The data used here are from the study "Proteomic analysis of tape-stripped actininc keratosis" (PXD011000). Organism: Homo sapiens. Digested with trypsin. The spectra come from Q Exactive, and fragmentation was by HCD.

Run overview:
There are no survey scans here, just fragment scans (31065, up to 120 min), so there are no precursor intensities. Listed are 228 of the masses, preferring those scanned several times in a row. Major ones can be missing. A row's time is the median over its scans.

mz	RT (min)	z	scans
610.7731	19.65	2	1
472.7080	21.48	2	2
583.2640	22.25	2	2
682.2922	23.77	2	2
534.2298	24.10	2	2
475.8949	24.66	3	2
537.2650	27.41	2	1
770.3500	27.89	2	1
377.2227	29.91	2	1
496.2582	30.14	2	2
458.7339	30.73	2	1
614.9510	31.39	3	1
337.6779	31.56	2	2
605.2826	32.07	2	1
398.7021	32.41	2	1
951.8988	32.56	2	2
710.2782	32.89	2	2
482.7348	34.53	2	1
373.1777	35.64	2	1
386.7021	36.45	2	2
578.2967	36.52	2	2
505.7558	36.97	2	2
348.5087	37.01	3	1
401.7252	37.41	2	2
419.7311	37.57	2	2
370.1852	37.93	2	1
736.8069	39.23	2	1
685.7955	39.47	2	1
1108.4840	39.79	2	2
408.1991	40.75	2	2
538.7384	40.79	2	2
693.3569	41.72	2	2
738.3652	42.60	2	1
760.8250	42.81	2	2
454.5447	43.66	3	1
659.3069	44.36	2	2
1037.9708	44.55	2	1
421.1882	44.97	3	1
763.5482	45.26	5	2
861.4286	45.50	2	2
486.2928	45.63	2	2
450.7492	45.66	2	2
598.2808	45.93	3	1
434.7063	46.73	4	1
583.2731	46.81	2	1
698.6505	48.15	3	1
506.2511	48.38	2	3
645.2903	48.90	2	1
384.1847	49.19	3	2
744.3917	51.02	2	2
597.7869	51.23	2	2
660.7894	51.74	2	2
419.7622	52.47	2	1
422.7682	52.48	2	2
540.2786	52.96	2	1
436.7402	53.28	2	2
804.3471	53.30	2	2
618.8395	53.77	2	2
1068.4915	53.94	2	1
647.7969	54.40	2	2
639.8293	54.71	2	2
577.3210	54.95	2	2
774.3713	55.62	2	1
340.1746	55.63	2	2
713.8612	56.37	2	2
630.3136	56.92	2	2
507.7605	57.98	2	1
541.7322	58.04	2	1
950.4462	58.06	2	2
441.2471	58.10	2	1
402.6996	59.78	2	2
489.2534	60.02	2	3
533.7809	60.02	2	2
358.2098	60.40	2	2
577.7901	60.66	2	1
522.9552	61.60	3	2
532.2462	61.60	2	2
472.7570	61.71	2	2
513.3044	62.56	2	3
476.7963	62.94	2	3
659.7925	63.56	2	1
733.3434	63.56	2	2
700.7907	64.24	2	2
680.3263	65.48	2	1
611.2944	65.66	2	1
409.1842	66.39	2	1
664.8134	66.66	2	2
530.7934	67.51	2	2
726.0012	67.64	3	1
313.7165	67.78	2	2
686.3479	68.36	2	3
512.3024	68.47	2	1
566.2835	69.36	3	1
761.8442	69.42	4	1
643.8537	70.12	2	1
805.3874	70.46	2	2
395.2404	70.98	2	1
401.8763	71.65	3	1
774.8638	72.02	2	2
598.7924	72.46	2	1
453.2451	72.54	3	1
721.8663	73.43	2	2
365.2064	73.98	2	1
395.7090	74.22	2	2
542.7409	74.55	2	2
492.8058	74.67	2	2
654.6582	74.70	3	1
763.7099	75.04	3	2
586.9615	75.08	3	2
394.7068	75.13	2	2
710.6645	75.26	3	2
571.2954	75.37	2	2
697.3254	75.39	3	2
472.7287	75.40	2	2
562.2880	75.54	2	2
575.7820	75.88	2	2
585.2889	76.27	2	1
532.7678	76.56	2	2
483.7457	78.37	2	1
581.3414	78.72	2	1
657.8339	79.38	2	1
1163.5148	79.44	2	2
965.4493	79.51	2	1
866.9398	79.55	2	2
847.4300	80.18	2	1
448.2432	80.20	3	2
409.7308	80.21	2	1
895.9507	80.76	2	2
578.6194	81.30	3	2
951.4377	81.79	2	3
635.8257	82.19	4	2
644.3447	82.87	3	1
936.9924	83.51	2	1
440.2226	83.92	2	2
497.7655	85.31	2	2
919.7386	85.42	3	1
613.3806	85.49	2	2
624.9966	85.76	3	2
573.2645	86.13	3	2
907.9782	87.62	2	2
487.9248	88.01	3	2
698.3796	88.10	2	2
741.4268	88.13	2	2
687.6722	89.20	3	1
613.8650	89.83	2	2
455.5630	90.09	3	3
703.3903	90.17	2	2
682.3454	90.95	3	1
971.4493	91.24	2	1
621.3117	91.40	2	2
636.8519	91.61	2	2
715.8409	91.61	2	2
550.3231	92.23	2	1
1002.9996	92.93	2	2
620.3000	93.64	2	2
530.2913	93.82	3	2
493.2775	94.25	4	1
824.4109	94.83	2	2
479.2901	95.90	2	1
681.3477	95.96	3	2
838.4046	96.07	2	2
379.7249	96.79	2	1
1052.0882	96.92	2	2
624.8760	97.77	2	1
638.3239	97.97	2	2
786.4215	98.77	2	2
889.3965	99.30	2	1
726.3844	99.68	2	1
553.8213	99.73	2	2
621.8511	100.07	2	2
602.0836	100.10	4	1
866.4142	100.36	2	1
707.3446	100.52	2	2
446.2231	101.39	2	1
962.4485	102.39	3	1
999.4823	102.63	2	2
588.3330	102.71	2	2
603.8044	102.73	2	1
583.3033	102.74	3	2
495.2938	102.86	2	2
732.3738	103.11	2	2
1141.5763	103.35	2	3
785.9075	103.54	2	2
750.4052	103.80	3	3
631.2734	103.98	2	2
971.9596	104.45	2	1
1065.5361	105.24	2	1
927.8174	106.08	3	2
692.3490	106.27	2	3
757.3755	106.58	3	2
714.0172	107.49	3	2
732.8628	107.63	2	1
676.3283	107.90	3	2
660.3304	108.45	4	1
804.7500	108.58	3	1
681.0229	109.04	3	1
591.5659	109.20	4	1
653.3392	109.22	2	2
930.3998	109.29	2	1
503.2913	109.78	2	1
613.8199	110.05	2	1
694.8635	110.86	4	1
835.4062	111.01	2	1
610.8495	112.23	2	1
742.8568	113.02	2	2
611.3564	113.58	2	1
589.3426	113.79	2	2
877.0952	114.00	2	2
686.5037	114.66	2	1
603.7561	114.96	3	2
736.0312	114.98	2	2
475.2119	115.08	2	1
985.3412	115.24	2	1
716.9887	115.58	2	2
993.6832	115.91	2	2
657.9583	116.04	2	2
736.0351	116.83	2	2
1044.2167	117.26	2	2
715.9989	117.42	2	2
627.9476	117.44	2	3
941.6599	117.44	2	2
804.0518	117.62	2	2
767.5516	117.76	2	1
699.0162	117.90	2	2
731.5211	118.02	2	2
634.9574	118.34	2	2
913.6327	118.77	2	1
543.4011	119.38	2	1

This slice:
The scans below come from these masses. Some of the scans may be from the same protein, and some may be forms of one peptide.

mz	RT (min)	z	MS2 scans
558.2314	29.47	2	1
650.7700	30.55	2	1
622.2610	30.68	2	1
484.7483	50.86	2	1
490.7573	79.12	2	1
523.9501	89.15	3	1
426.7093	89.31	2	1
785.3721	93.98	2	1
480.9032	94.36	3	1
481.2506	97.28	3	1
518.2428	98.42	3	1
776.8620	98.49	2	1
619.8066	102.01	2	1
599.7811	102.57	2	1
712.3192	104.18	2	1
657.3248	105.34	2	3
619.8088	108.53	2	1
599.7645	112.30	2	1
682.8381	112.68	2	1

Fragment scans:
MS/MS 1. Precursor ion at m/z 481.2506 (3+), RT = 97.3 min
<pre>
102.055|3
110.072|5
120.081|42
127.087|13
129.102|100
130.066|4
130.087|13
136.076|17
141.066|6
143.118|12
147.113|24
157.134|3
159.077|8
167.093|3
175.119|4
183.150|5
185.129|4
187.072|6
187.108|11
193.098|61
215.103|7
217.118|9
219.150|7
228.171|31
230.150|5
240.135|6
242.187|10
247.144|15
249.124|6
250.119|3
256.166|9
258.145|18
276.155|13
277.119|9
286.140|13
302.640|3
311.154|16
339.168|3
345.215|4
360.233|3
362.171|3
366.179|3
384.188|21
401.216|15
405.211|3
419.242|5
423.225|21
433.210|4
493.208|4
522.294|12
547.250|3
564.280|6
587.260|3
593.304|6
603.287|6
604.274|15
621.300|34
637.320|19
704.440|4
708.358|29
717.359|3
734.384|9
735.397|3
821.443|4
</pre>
Leading candidate: no confident match

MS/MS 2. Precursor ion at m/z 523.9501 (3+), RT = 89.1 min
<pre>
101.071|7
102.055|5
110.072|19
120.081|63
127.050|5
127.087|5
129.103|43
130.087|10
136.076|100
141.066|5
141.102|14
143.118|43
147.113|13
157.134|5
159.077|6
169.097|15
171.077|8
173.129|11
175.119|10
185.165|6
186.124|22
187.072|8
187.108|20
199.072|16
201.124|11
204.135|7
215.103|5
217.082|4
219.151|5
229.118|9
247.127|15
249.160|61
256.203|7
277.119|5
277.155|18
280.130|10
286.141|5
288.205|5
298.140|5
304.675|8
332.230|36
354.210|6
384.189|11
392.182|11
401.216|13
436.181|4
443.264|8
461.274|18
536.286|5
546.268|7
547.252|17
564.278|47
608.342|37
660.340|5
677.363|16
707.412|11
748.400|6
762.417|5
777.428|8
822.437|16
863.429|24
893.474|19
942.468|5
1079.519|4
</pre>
Leading candidate: KGTNYLADVFEK[+57.0215]K, tentative, 60% / KGTNYLADVFEKK[+57.0215], doubtful, 10%
From: Protein S100-A7 (S100A7, P31151), if the peptide is right
Fragment annotation, taking the likeliest candidate: {"136.076": "imm Y", "120.081": "imm F", "249.160": "YL-28 internal", "564.278": "b5", "129.103": "y1-18", "608.342": "y4", "332.230": "y2", "863.429": "b8", "186.124": "b2", "187.108": "DV-28 internal", "893.474": "y7", "277.155": "YL internal", "461.274": "y3", "547.252": "b5-17", "822.437": "y6", "677.363": "b6", "169.097": "b2-17", "147.113": "y1", "401.216": "b4", "707.412": "y5", "384.189": "b4-17", "130.087": "y1-17", "443.264": "y3-18", "304.675": "y4^2", "187.072": "AD internal", "546.268": "b5-18", "748.400": "b7", "159.077": "GT internal", "354.210": "y5^2", "536.286": "a5", "215.103": "DV internal", "102.055": "imm E", "286.141": "ADV internal", "277.119": "FE internal", "660.340": "b6-17", "141.066": "GT-18 internal", "436.181": "GTNY internal"}

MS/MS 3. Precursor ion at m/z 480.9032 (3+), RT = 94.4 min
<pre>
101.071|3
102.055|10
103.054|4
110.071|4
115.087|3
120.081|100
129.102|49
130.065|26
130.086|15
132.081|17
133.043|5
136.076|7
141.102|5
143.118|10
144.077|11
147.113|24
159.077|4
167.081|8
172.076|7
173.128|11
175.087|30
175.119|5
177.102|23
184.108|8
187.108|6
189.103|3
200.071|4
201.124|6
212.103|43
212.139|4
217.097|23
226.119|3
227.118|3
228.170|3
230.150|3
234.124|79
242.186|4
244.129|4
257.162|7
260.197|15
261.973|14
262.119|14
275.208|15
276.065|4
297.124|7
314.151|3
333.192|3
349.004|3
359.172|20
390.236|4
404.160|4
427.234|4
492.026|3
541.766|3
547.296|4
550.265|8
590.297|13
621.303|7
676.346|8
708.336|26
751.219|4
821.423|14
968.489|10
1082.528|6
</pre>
Leading candidate: NFPNFLSAC[+57.0215]DKK, confident, 99%
From: Protein S100-A7 (S100A7, P31151) (or a close relative)
Fragment annotation: {"120.081": "imm F", "234.124": "a2", "129.102": "y1-18", "212.103": "PN internal", "708.336": "y6", "147.113": "y1", "359.172": "b3", "130.086": "y1-17", "275.208": "y2", "821.423": "y7", "262.119": "b2", "590.297": "y10^2", "173.128": "LS-28 internal", "968.489": "y8", "550.265": "y4", "184.108": "PN-28 internal", "621.303": "y5", "187.108": "y3-17^2", "201.124": "LS internal", "1082.528": "y9", "133.043": "imm C(cam)", "390.236": "y3", "276.065": "C[+57.0215]D internal", "159.077": "SA internal", "244.129": "DK internal", "404.160": "C[+57.0215]DK internal", "541.766": "y9^2"}

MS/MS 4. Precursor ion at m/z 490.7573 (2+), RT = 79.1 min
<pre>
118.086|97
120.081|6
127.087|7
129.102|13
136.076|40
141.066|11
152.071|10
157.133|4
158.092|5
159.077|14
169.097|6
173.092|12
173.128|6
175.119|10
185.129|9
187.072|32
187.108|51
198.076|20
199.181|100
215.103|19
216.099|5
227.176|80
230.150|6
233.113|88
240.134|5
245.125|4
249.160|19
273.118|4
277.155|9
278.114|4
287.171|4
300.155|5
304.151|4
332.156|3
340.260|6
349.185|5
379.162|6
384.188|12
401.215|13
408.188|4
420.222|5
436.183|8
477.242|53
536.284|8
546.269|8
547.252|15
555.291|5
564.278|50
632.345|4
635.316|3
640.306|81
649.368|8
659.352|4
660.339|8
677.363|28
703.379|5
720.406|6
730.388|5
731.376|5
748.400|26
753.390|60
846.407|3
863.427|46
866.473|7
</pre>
Leading candidate: KGTNYLADV, confident, 99%
From: Protein S100-A7 (S100A7, P31151)
Fragment annotation: {"118.086": "y1", "233.113": "y2", "564.278": "b5", "863.427": "b8", "136.076": "imm Y", "677.363": "b6", "748.400": "b7", "215.103": "y2-18", "547.252": "b5-17", "401.215": "b4", "384.188": "b4-17", "546.269": "b5-18", "660.339": "b6-17", "649.368": "a6", "536.284": "a5", "436.183": "GTNY internal", "169.097": "b2-17", "720.406": "a7", "379.162": "TNY internal", "300.155": "LAD internal", "731.376": "b7-17", "730.388": "b7-18", "659.352": "b6-18", "287.171": "b3", "304.151": "y3", "273.118": "GTN internal", "846.407": "b8-17"}

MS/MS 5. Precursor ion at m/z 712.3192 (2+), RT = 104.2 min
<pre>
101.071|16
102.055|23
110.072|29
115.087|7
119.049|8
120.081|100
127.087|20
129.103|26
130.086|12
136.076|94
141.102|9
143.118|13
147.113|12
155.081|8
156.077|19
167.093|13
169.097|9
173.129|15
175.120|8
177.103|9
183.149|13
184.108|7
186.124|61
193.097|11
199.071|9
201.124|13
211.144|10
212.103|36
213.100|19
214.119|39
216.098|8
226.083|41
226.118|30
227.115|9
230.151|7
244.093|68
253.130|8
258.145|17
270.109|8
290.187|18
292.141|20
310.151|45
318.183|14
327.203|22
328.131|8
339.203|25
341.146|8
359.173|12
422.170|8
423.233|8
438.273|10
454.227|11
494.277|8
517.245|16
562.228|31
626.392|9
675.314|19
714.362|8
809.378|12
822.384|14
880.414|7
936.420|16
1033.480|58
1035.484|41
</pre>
Leading candidate: ENFPNFLS[-18.0106]AC[+57.0215]DK, leaning, 65% / ENFPNFLSAC[+57.0215]D[-18.0106]K, doubtful, 25%
From: Protein S100-A7 (S100A7, P31151) (or a close relative)
Fragment annotation, taking the likeliest candidate: {"120.081": "imm F", "244.093": "b2", "1033.480": "y9", "226.083": "b2-18", "562.228": "y5", "129.103": "y1-18", "102.055": "a1", "675.314": "y6", "936.420": "y8", "517.245": "y9^2", "822.384": "y7", "147.113": "y1", "130.086": "y1-17", "359.173": "NFP internal", "216.098": "a2", "422.170": "y3"}

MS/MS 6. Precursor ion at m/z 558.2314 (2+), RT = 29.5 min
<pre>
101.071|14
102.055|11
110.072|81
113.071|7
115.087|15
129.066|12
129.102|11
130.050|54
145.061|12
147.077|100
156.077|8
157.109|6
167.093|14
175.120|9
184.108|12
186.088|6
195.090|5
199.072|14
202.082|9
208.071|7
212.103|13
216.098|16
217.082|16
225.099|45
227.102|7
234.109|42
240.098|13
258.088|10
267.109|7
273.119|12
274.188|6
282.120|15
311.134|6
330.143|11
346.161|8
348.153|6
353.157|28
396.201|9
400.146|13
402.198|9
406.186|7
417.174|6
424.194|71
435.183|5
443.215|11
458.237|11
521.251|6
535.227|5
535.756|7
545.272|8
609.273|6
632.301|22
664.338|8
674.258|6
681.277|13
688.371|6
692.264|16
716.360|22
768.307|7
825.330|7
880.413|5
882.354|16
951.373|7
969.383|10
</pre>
Leading candidate: SHGAAPC[+57.0215]SGGSQ, confident, 99%
From: Protein S100-A7 (S100A7, P31151) (or a close relative)
Fragment annotation: {"147.077": "y1", "110.072": "imm H", "424.194": "b5", "130.050": "y1-17", "225.099": "b2", "234.109": "y2", "353.157": "b4", "692.264": "y7", "216.098": "y2-18", "217.082": "y2-17", "882.354": "b10", "282.120": "b3", "167.093": "HG-28 internal", "101.071": "imm Q", "681.277": "b7", "129.066": "y1-18", "273.119": "y3-18", "145.061": "SG internal", "330.143": "y4-18", "969.383": "b11", "202.082": "SGG internal", "396.201": "a5", "768.307": "b8", "951.373": "b11-18", "406.186": "b5-18", "825.330": "b9", "674.258": "y7-18", "521.251": "b6", "348.153": "y4", "417.174": "y5-18", "195.090": "HG internal", "435.183": "y5"}

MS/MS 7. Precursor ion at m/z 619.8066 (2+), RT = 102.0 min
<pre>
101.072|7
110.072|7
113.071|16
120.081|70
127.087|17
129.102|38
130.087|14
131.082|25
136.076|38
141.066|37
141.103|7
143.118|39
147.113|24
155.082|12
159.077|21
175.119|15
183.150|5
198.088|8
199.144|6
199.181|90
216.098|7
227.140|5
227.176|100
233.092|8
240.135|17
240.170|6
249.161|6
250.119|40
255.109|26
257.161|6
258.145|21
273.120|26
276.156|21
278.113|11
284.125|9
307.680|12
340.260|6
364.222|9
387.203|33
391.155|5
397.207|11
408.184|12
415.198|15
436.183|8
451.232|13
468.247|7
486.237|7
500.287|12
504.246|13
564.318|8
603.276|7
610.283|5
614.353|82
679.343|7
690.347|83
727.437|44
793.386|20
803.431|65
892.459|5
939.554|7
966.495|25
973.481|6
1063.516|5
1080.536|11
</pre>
Leading candidate: GTNYLAD[-18.0106]VFEK, tentative, 45% / GTNYLADVFE[-18.0106]K, tentative, 40%
From: Protein S100-A7 (S100A7, P31151)
Fragment annotation, taking the likeliest candidate: {"690.347": "y6", "120.081": "imm F", "803.431": "y7", "136.076": "imm Y", "129.102": "y1-18", "141.066": "b2-18", "273.120": "b3", "255.109": "b3-18", "966.495": "y8", "131.082": "a2", "147.113": "y1", "276.156": "y2", "159.077": "b2", "258.145": "y2-18", "415.198": "AD[-18.0106]VF internal", "130.087": "y1-17", "1080.536": "y9", "436.183": "b4", "603.276": "b6-17", "1063.516": "y9-17"}

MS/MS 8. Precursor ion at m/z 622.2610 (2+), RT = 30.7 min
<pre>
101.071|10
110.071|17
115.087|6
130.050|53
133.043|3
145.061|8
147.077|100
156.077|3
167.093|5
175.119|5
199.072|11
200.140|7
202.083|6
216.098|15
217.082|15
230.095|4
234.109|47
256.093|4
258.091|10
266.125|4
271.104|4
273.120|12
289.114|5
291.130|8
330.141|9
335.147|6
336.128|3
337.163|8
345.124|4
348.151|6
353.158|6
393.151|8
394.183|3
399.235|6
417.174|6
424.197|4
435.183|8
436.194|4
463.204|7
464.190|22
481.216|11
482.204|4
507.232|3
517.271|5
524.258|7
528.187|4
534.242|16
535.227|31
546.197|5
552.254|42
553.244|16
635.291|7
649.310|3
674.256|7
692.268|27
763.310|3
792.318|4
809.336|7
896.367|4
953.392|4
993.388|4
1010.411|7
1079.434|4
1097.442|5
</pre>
Relative to scan 6, this peptide measures about 128.06 Da heavier. The peaks in common include that scan's y1, y2, y4, y5 and y7. Moved by the same mass: scan 6's b2 to 353.158 (b3 here), b4 to 481.216 (b5 here), b5 to 552.254 (b6 here), b6 to 649.310 (b7 here), b7 to 809.336 (b8 here).
Leading candidate: QSHGAAPC[+57.0215]SGGSQ, confident, 99%
From: Protein S100-A7 (S100A7, P31151) (or a close relative)
Fragment annotation: {"147.077": "y1", "130.050": "y1-17", "234.109": "y2", "552.254": "b6", "535.227": "b6-17", "692.268": "y7", "464.190": "b5-17", "110.071": "imm H", "534.242": "b6-18", "216.098": "b2", "217.082": "y2-17", "273.120": "y3-18", "199.072": "b2-17", "481.216": "b5", "258.091": "PC[+57.0215] internal", "101.071": "a1", "330.141": "y4-18", "435.183": "y5", "145.061": "SG internal", "337.163": "HGAA internal", "393.151": "b4-17", "291.130": "y3", "1010.411": "b11", "674.256": "y7-18", "809.336": "b8", "524.258": "a6", "463.204": "b5-18", "353.158": "b3", "202.083": "SGG internal", "348.151": "y4", "417.174": "y5-18", "335.147": "b3-18", "289.114": "SGGS internal", "1097.442": "b12", "546.197": "PC[+57.0215]SGGS internal", "266.125": "HGA internal", "993.388": "b11-17", "345.124": "PC[+57.0215]S internal", "230.095": "PC[+57.0215]-28 internal", "1079.434": "b12-18", "953.392": "b10", "896.367": "b9", "792.318": "b8-17", "336.128": "b3-17", "133.043": "imm C(cam)", "763.310": "y8", "649.310": "b7"}

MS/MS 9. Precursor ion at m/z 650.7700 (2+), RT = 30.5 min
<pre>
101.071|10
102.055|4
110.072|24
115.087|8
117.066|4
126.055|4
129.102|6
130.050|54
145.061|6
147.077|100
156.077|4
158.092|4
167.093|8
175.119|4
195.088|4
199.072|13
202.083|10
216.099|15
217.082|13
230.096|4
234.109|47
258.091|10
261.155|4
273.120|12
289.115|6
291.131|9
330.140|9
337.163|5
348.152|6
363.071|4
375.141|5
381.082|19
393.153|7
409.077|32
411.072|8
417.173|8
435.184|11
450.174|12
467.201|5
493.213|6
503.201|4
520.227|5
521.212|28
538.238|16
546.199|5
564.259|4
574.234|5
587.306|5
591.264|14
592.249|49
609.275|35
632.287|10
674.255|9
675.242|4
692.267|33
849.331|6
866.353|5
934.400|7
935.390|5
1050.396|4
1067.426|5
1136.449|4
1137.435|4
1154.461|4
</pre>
Against scan 8, this peptide measures about 57.02 Da heavier. The peaks in common include that scan's b2, y1, y2, y3, y4, y5 and y7. Moved by the same mass: that scan's b5 to 538.238, b6 to 609.275, b8 to 866.353, b11 to 1067.426, b12 to 1154.461.
Leading candidate: QSH[+57.0215]GAAPC[+57.0215]SGGSQ, leaning, 65% / [+57.0215]-QSHGAAPC[+57.0215]SGGSQ, doubtful, 5%
From: Protein S100-A7 (S100A7, P31151) (or a close relative), if the peptide is right
Fragment annotation, taking the likeliest candidate: {"147.077": "y1", "130.050": "y1-17", "592.249": "b6-17", "234.109": "y2", "609.275": "b6", "692.267": "y7", "521.212": "b5-17", "110.072": "imm H", "538.238": "b5", "216.099": "b2", "591.264": "b6-18", "199.072": "b2-17", "217.082": "y2-17", "273.120": "y3-18", "450.174": "b4-17", "435.184": "y5", "258.091": "PC[+57.0215] internal", "101.071": "a1", "202.083": "SGG internal", "291.131": "y3", "330.140": "y4-18", "674.255": "y7-18", "417.173": "y5-18", "393.153": "b3-17", "849.331": "b8-17", "145.061": "SG internal", "348.152": "y4", "289.115": "SGGS internal", "546.199": "PC[+57.0215]SGGS internal", "520.227": "b5-18", "866.353": "b8", "467.201": "b4", "1067.426": "b11", "117.066": "SG-28 internal", "1137.435": "b12-17", "230.096": "PC[+57.0215]-28 internal", "675.242": "y7-17", "1154.461": "b12", "1136.449": "b12-18"}

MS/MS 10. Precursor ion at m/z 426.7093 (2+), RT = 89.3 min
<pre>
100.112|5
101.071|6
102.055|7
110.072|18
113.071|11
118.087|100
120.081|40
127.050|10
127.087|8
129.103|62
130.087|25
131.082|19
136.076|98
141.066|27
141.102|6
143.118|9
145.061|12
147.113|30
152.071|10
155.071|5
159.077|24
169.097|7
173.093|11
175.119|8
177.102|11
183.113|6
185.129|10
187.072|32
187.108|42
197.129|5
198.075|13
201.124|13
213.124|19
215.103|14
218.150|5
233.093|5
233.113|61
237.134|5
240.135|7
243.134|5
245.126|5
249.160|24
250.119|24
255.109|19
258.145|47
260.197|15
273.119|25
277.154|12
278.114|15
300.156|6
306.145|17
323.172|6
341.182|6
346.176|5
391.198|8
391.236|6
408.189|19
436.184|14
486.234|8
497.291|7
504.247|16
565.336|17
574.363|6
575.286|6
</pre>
Compared with scan 4, this peptide measures about 128.10 Da lighter. The peaks in common include scan 4's y1 and y2. Shifted by that mass: scan 4's b3 to 159.077 (b2 here), b4 to 273.119 (b3 here), b5 to 436.184 (b4 here).
Leading candidate: GTNYLADV, confident, 98%
From: Protein S100-A7 (S100A7, P31151)
Fragment annotation: {"118.087": "y1", "136.076": "imm Y", "233.113": "y2", "141.066": "b2-18", "273.119": "b3", "159.077": "b2", "408.189": "a4", "255.109": "b3-18", "131.082": "a2", "436.184": "b4", "215.103": "y2-18", "391.198": "NYL internal", "300.156": "LAD internal", "245.126": "a3"}

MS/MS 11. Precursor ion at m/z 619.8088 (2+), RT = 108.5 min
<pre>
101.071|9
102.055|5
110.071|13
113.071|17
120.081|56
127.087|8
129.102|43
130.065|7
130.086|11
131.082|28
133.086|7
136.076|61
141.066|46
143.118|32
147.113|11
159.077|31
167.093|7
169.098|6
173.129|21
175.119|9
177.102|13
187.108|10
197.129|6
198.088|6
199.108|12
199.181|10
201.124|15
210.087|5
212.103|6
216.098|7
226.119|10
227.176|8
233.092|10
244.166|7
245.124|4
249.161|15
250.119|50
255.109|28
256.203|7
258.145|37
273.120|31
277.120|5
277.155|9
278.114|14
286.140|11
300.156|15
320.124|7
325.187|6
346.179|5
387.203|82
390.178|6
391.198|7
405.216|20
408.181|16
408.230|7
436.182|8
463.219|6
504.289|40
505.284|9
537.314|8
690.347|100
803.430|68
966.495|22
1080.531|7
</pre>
Against scan 10, this peptide measures about 386.20 Da heavier. The peaks in common include that scan's b2, b3 and b4.
Leading candidate: GTNYLADVFE[-18.0106]K, fairly confident, 85%
From: Protein S100-A7 (S100A7, P31151)
Fragment annotation: {"690.347": "y6", "387.203": "y3-18", "803.430": "y7", "136.076": "imm Y", "120.081": "imm F", "250.119": "NY-28 internal", "141.066": "b2-18", "129.102": "y1-18", "258.145": "y2", "273.120": "b3", "159.077": "b2", "255.109": "b3-18", "131.082": "a2", "966.495": "y8", "405.216": "y3", "249.161": "YL-28 internal", "300.156": "LAD internal", "278.114": "NY internal", "130.086": "y1-17", "286.140": "ADV internal", "147.113": "y1", "277.155": "YL internal", "436.182": "b4", "216.098": "TN internal", "391.198": "NYL internal", "1080.531": "y9", "198.088": "TN-18 internal", "463.219": "YLAD internal", "245.124": "a3"}

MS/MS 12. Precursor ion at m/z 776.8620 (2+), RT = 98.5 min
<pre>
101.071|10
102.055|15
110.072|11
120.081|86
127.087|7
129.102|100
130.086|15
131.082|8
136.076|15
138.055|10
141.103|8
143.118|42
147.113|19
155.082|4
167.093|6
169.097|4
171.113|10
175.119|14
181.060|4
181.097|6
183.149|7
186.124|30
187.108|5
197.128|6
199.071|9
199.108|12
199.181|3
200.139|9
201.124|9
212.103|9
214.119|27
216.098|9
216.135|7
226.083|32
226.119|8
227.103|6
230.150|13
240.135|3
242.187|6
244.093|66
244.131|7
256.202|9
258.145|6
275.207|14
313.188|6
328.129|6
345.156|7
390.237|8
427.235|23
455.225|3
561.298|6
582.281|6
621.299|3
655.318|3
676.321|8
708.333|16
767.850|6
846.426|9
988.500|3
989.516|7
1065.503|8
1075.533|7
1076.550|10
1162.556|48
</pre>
Against scan 3, the neutral mass is about 112.02 Da heavier. The peaks in common include scan 3's y1, y2, y3, y5 and y6.
Leading candidate: ENFPN[-17.0265]FLSAC[+57.0215]DKK, leaning, 70%
From: Protein S100-A7 (S100A7, P31151) (or a close relative), if the peptide is right
Fragment annotation: {"129.102": "y1-18", "120.081": "imm F", "244.093": "b2", "1162.556": "y10", "226.083": "b2-18", "147.113": "y1", "708.333": "y6", "102.055": "a1", "130.086": "y1-17", "275.207": "y2", "216.098": "a2", "390.237": "y3", "1065.503": "y9", "767.850": "prec-18^2", "655.318": "y11^2", "455.225": "PN[-17.0265]FL internal", "621.299": "y5"}

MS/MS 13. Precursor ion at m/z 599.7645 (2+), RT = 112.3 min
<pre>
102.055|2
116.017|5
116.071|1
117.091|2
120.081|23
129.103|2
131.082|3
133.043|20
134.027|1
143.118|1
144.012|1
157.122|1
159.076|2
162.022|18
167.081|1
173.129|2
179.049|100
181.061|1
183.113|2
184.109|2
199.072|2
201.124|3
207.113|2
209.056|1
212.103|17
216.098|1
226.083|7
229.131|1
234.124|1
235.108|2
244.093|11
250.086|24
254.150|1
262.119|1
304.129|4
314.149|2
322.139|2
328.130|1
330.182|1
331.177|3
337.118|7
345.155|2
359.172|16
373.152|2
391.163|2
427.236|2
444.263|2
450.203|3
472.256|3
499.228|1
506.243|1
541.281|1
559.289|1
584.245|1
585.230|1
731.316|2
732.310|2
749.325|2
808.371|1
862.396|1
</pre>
Leading candidate: ENFPNFLSAC[+57.0215], confident, 99%
From: Protein S100-A7 (S100A7, P31151) (or a close relative)
Fragment annotation: {"179.049": "y1", "250.086": "y2", "120.081": "imm F", "133.043": "imm C(cam)", "212.103": "PN internal", "359.172": "NFP internal", "244.093": "b2", "337.118": "y3", "226.083": "b2-18", "472.256": "PNFL internal", "131.082": "SA-28 internal", "201.124": "LS internal", "450.203": "y4", "749.325": "b6", "391.163": "b3", "731.316": "b6-18", "173.129": "LS-28 internal", "102.055": "a1", "159.076": "SA internal", "184.109": "PN-28 internal", "183.113": "LS-18 internal", "373.152": "b3-18", "808.371": "y7", "262.119": "NF internal", "234.124": "NF-28 internal", "216.098": "a2", "584.245": "b5-18", "559.289": "PNFLS internal", "585.230": "b5-17", "506.243": "FPNF internal"}

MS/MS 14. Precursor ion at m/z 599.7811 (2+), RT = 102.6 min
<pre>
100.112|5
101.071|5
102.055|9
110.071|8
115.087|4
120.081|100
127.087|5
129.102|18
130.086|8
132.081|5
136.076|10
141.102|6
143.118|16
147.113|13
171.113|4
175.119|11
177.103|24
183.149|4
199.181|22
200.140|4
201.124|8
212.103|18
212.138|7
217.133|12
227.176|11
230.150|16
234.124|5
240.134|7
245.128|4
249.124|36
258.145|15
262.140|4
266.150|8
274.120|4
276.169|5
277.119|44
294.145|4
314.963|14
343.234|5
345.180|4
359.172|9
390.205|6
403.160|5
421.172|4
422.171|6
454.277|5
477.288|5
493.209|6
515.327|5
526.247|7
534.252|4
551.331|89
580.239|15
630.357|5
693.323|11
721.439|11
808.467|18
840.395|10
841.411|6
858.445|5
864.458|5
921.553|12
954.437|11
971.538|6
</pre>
Leading candidate: FPNFLSAC[+57.0215]DK, confident, 99%
From: Protein S100-A7 (S100A7, P31151) (or a close relative)
Fragment annotation: {"120.081": "imm F", "129.102": "y1-18", "580.239": "y5", "147.113": "y1", "217.133": "a2", "693.323": "y6", "954.437": "y8", "840.395": "y7", "359.172": "b3", "130.086": "y1-17", "526.247": "y9^2", "422.171": "y3", "493.209": "y4", "245.128": "b2", "262.140": "y2"}

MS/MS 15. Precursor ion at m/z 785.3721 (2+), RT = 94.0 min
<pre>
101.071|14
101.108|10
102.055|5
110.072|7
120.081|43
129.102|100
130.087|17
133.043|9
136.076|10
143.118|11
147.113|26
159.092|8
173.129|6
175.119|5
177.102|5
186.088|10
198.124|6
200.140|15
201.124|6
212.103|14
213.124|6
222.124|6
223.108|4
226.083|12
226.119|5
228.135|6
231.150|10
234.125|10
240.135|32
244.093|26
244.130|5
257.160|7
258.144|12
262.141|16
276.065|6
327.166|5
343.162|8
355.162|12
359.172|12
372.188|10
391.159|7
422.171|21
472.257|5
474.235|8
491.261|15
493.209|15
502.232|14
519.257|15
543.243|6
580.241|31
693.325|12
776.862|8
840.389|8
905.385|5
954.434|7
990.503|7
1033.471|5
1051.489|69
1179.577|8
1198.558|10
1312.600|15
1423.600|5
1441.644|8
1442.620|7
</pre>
Compared with scan 14, this peptide measures about 371.18 Da heavier. Shared peaks include scan 14's y1, y2, y3, y4, y5, y6, y7 and y8.
Leading candidate: KENFPNFLSAC[+57.0215]DK, confident, 99%
From: Protein S100-A7 (S100A7, P31151) (or a close relative)
Fragment annotation: {"129.102": "y1-18", "1051.489": "y9", "120.081": "imm F", "240.135": "b2-18", "580.241": "y5", "147.113": "y1", "244.093": "EN internal", "422.171": "y3", "130.087": "y1-17", "262.141": "y2", "519.257": "b4", "491.261": "a4", "493.209": "y4", "1312.600": "y11", "212.103": "PN internal", "502.232": "b4-17", "258.144": "b2", "693.325": "y6", "355.162": "b3-17", "226.083": "EN-18 internal", "359.172": "NFP internal", "1198.558": "y10", "101.108": "a1", "372.188": "b3", "133.043": "imm C(cam)", "840.389": "y7", "1441.644": "y12", "776.862": "prec-17^2", "391.159": "ENF internal", "990.503": "b8", "954.434": "y8", "173.129": "LS-28 internal", "276.065": "C[+57.0215]D internal", "201.124": "LS internal", "102.055": "imm E", "1033.471": "y9-18", "244.130": "y2-18", "472.257": "PNFL internal"}

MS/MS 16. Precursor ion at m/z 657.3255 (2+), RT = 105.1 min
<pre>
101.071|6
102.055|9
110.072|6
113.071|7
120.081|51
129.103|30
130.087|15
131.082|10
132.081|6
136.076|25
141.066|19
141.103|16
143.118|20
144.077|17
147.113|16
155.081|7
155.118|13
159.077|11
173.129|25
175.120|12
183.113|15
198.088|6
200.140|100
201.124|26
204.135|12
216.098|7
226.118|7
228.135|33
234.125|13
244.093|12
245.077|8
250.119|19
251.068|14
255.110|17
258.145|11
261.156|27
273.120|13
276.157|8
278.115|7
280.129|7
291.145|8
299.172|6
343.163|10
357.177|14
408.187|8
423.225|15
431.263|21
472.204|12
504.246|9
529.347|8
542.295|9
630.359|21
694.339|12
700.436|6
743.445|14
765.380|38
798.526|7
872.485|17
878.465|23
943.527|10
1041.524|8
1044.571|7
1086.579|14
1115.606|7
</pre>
Relative to scan 11, the neutral mass is about 75.03 Da heavier. The peaks in common include that scan's b2, b3 and y1. Moved by the same mass: that scan's y6 to 765.380, y7 to 878.465, y8 to 1041.524.
Leading candidate: GTNYLAD[+57.0215]VFEK, leaning, 75%
From: Protein S100-A7 (S100A7, P31151), if the peptide is right
Fragment annotation: {"120.081": "imm F", "765.380": "y6", "129.103": "y1-18", "136.076": "imm Y", "878.465": "y7", "141.066": "b2-18", "255.110": "b3-18", "147.113": "y1", "130.087": "y1-17", "423.225": "y3", "357.177": "LAD[+57.0215] internal", "273.120": "b3", "694.339": "y5", "159.077": "b2", "258.145": "y2-18", "343.163": "AD[+57.0215]V internal", "131.082": "a2", "102.055": "imm E", "1041.524": "y8", "276.157": "y2"}

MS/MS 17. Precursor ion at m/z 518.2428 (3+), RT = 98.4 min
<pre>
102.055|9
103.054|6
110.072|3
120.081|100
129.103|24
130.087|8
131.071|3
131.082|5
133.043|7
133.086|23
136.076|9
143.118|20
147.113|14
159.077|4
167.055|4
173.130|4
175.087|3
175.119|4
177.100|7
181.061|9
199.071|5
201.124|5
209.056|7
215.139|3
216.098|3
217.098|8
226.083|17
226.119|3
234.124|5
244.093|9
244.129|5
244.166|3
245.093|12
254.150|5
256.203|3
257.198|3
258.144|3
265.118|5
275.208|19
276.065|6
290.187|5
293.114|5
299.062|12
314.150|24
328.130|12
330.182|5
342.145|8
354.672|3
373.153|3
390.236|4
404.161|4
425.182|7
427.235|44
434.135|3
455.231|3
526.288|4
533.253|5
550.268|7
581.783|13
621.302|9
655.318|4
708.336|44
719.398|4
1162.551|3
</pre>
Against scan 3, the neutral mass is about 112.02 Da heavier. The peaks in common include scan 3's y1, y2, y3, y4, y5 and y6.
Leading candidate: ENFPN[-17.0265]FLSAC[+57.0215]DKK, leaning, 70%
From: Protein S100-A7 (S100A7, P31151) (or a close relative), if the peptide is right
Fragment annotation: {"120.081": "imm F", "708.336": "y6", "129.103": "y1-18", "275.208": "y2", "226.083": "b2-18", "147.113": "y1", "581.783": "y10^2", "245.093": "N[-17.0265]F internal", "621.302": "y5", "244.093": "b2", "102.055": "a1", "342.145": "FPN[-17.0265] internal", "217.098": "N[-17.0265]F-28 internal", "130.087": "y1-17", "133.043": "imm C(cam)", "550.268": "y4", "276.065": "C[+57.0215]D internal", "201.124": "LS internal", "533.253": "y9^2", "244.129": "DK internal", "131.082": "SA-28 internal", "655.318": "y11^2", "173.130": "LS-28 internal", "390.236": "y3", "404.161": "C[+57.0215]DK internal", "159.077": "SA internal", "455.231": "PN[-17.0265]FL internal", "354.672": "y6^2", "434.135": "SAC[+57.0215]D internal", "216.098": "a2", "1162.551": "y10", "373.153": "b3-18", "257.198": "y2-18"}

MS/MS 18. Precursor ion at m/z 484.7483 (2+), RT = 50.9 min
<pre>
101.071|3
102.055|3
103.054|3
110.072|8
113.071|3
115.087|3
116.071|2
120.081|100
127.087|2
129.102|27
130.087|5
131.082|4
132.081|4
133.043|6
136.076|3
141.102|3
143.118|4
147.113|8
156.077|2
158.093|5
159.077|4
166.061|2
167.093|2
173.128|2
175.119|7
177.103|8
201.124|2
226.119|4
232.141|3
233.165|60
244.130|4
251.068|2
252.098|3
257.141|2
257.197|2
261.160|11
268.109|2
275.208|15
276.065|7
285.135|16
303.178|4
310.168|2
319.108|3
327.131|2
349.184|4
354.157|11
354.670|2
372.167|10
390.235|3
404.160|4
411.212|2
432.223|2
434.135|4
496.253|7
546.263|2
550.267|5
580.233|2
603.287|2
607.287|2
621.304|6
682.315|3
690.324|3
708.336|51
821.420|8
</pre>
Relative to scan 3, the neutral mass is about 472.21 Da lighter. Recurring here: that scan's y1, y2, y3, y4, y5, y6 and y7.
Leading candidate: FLSAC[+57.0215]DKK, confident, 99%
From: Protein S100-A7 (S100A7, P31151) (or a close relative)
Fragment annotation: {"120.081": "imm F", "233.165": "a2", "708.336": "y6", "129.102": "y1-18", "275.208": "y2", "261.160": "b2", "821.420": "y7", "147.113": "y1", "276.065": "C[+57.0215]D internal", "133.043": "imm C(cam)", "621.304": "y5", "130.087": "y1-17", "550.267": "y4", "131.082": "SA-28 internal", "434.135": "SAC[+57.0215]D internal", "404.160": "C[+57.0215]DK internal", "244.130": "DK internal", "159.077": "SA internal", "319.108": "SAC[+57.0215] internal", "390.235": "y3", "690.324": "y6-18", "201.124": "LS internal", "411.212": "y7^2", "257.197": "y2-18", "173.128": "LS-28 internal", "603.287": "y5-18", "354.670": "y6^2"}

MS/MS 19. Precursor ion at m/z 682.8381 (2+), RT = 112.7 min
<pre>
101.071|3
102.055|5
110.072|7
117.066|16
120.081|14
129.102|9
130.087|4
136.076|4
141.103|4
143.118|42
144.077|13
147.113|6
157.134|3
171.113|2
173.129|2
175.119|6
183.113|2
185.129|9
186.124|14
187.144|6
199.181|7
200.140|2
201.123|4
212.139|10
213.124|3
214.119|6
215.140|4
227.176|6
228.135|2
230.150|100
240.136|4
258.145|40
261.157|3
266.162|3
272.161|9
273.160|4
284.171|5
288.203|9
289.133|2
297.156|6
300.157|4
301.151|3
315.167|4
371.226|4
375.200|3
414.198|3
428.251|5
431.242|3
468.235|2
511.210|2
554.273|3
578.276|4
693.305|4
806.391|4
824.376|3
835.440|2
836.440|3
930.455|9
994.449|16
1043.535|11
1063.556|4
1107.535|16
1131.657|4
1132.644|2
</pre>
Leading candidate: [+57.0215]-SIIGMIDM[+15.9949]FHK, tentative, 60%
From: Protein S100-A7 (S100A7, P31151) (or a close relative), if the peptide is right
Fragment annotation: {"230.150": "a2", "143.118": "IG-28 internal", "258.145": "b2", "994.449": "y8", "1107.535": "y9", "117.066": "a1", "120.081": "imm F", "1043.535": "y9-64", "930.455": "y8-64", "129.102": "y1-18", "110.072": "imm H", "199.181": "II-28 internal", "147.113": "y1", "227.176": "II internal", "284.171": "y2", "428.251": "b4", "806.391": "y6", "578.276": "y4", "130.087": "y1-17", "693.305": "y5", "371.226": "b3", "240.136": "b2-18", "554.273": "y9^2", "431.242": "y3", "266.162": "y2-18", "171.113": "IG internal"}

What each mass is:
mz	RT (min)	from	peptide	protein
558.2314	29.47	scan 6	SHGAAPC[+57.0215]SGGSQ	S100A7 (or a close relative)
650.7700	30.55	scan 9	QSH[+57.0215]GAAPC[+57.0215]SGGSQ (uncertain)	S100A7 (or a close relative), if the peptide is right
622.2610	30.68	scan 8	QSHGAAPC[+57.0215]SGGSQ	S100A7 (or a close relative)
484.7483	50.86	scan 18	FLSAC[+57.0215]DKK	S100A7 (or a close relative)
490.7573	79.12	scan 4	KGTNYLADV	S100A7
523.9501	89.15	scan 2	KGTNYLADVFEK[+57.0215]K (uncertain)	S100A7, if the peptide is right
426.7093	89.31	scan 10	GTNYLADV	S100A7
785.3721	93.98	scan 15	KENFPNFLSAC[+57.0215]DK	S100A7 (or a close relative)
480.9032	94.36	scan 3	NFPNFLSAC[+57.0215]DKK	S100A7 (or a close relative)
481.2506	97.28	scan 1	not assigned	-
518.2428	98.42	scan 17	ENFPN[-17.0265]FLSAC[+57.0215]DKK (uncertain)	S100A7 (or a close relative), if the peptide is right
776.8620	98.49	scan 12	ENFPN[-17.0265]FLSAC[+57.0215]DKK (uncertain)	S100A7 (or a close relative), if the peptide is right
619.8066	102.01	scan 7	GTNYLAD[-18.0106]VFEK (site uncertain)	S100A7
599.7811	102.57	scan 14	FPNFLSAC[+57.0215]DK	S100A7 (or a close relative)
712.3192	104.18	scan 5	ENFPNFLS[-18.0106]AC[+57.0215]DK (site uncertain)	S100A7 (or a close relative)
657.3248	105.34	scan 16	GTNYLAD[+57.0215]VFEK (uncertain)	S100A7, if the peptide is right
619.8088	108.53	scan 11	GTNYLADVFE[-18.0106]K	S100A7
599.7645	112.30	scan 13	ENFPNFLSAC[+57.0215]	S100A7 (or a close relative)
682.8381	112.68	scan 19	[+57.0215]-SIIGMIDM[+15.9949]FHK (uncertain)	S100A7 (or a close relative), if the peptide is right

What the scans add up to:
- Scans 3, 4, 5, 6, 7, 8, 10, 11, 13, 14, 15 and 18: 11 peptides of Protein S100-A7 (S100A7, P31151). These scans cover residues 37-61 and 89-101 of its 101 residues. 8 of the peptides could also come from a close relative. Scans 2, 9, 12, 16, 17 and 19 may belong here too.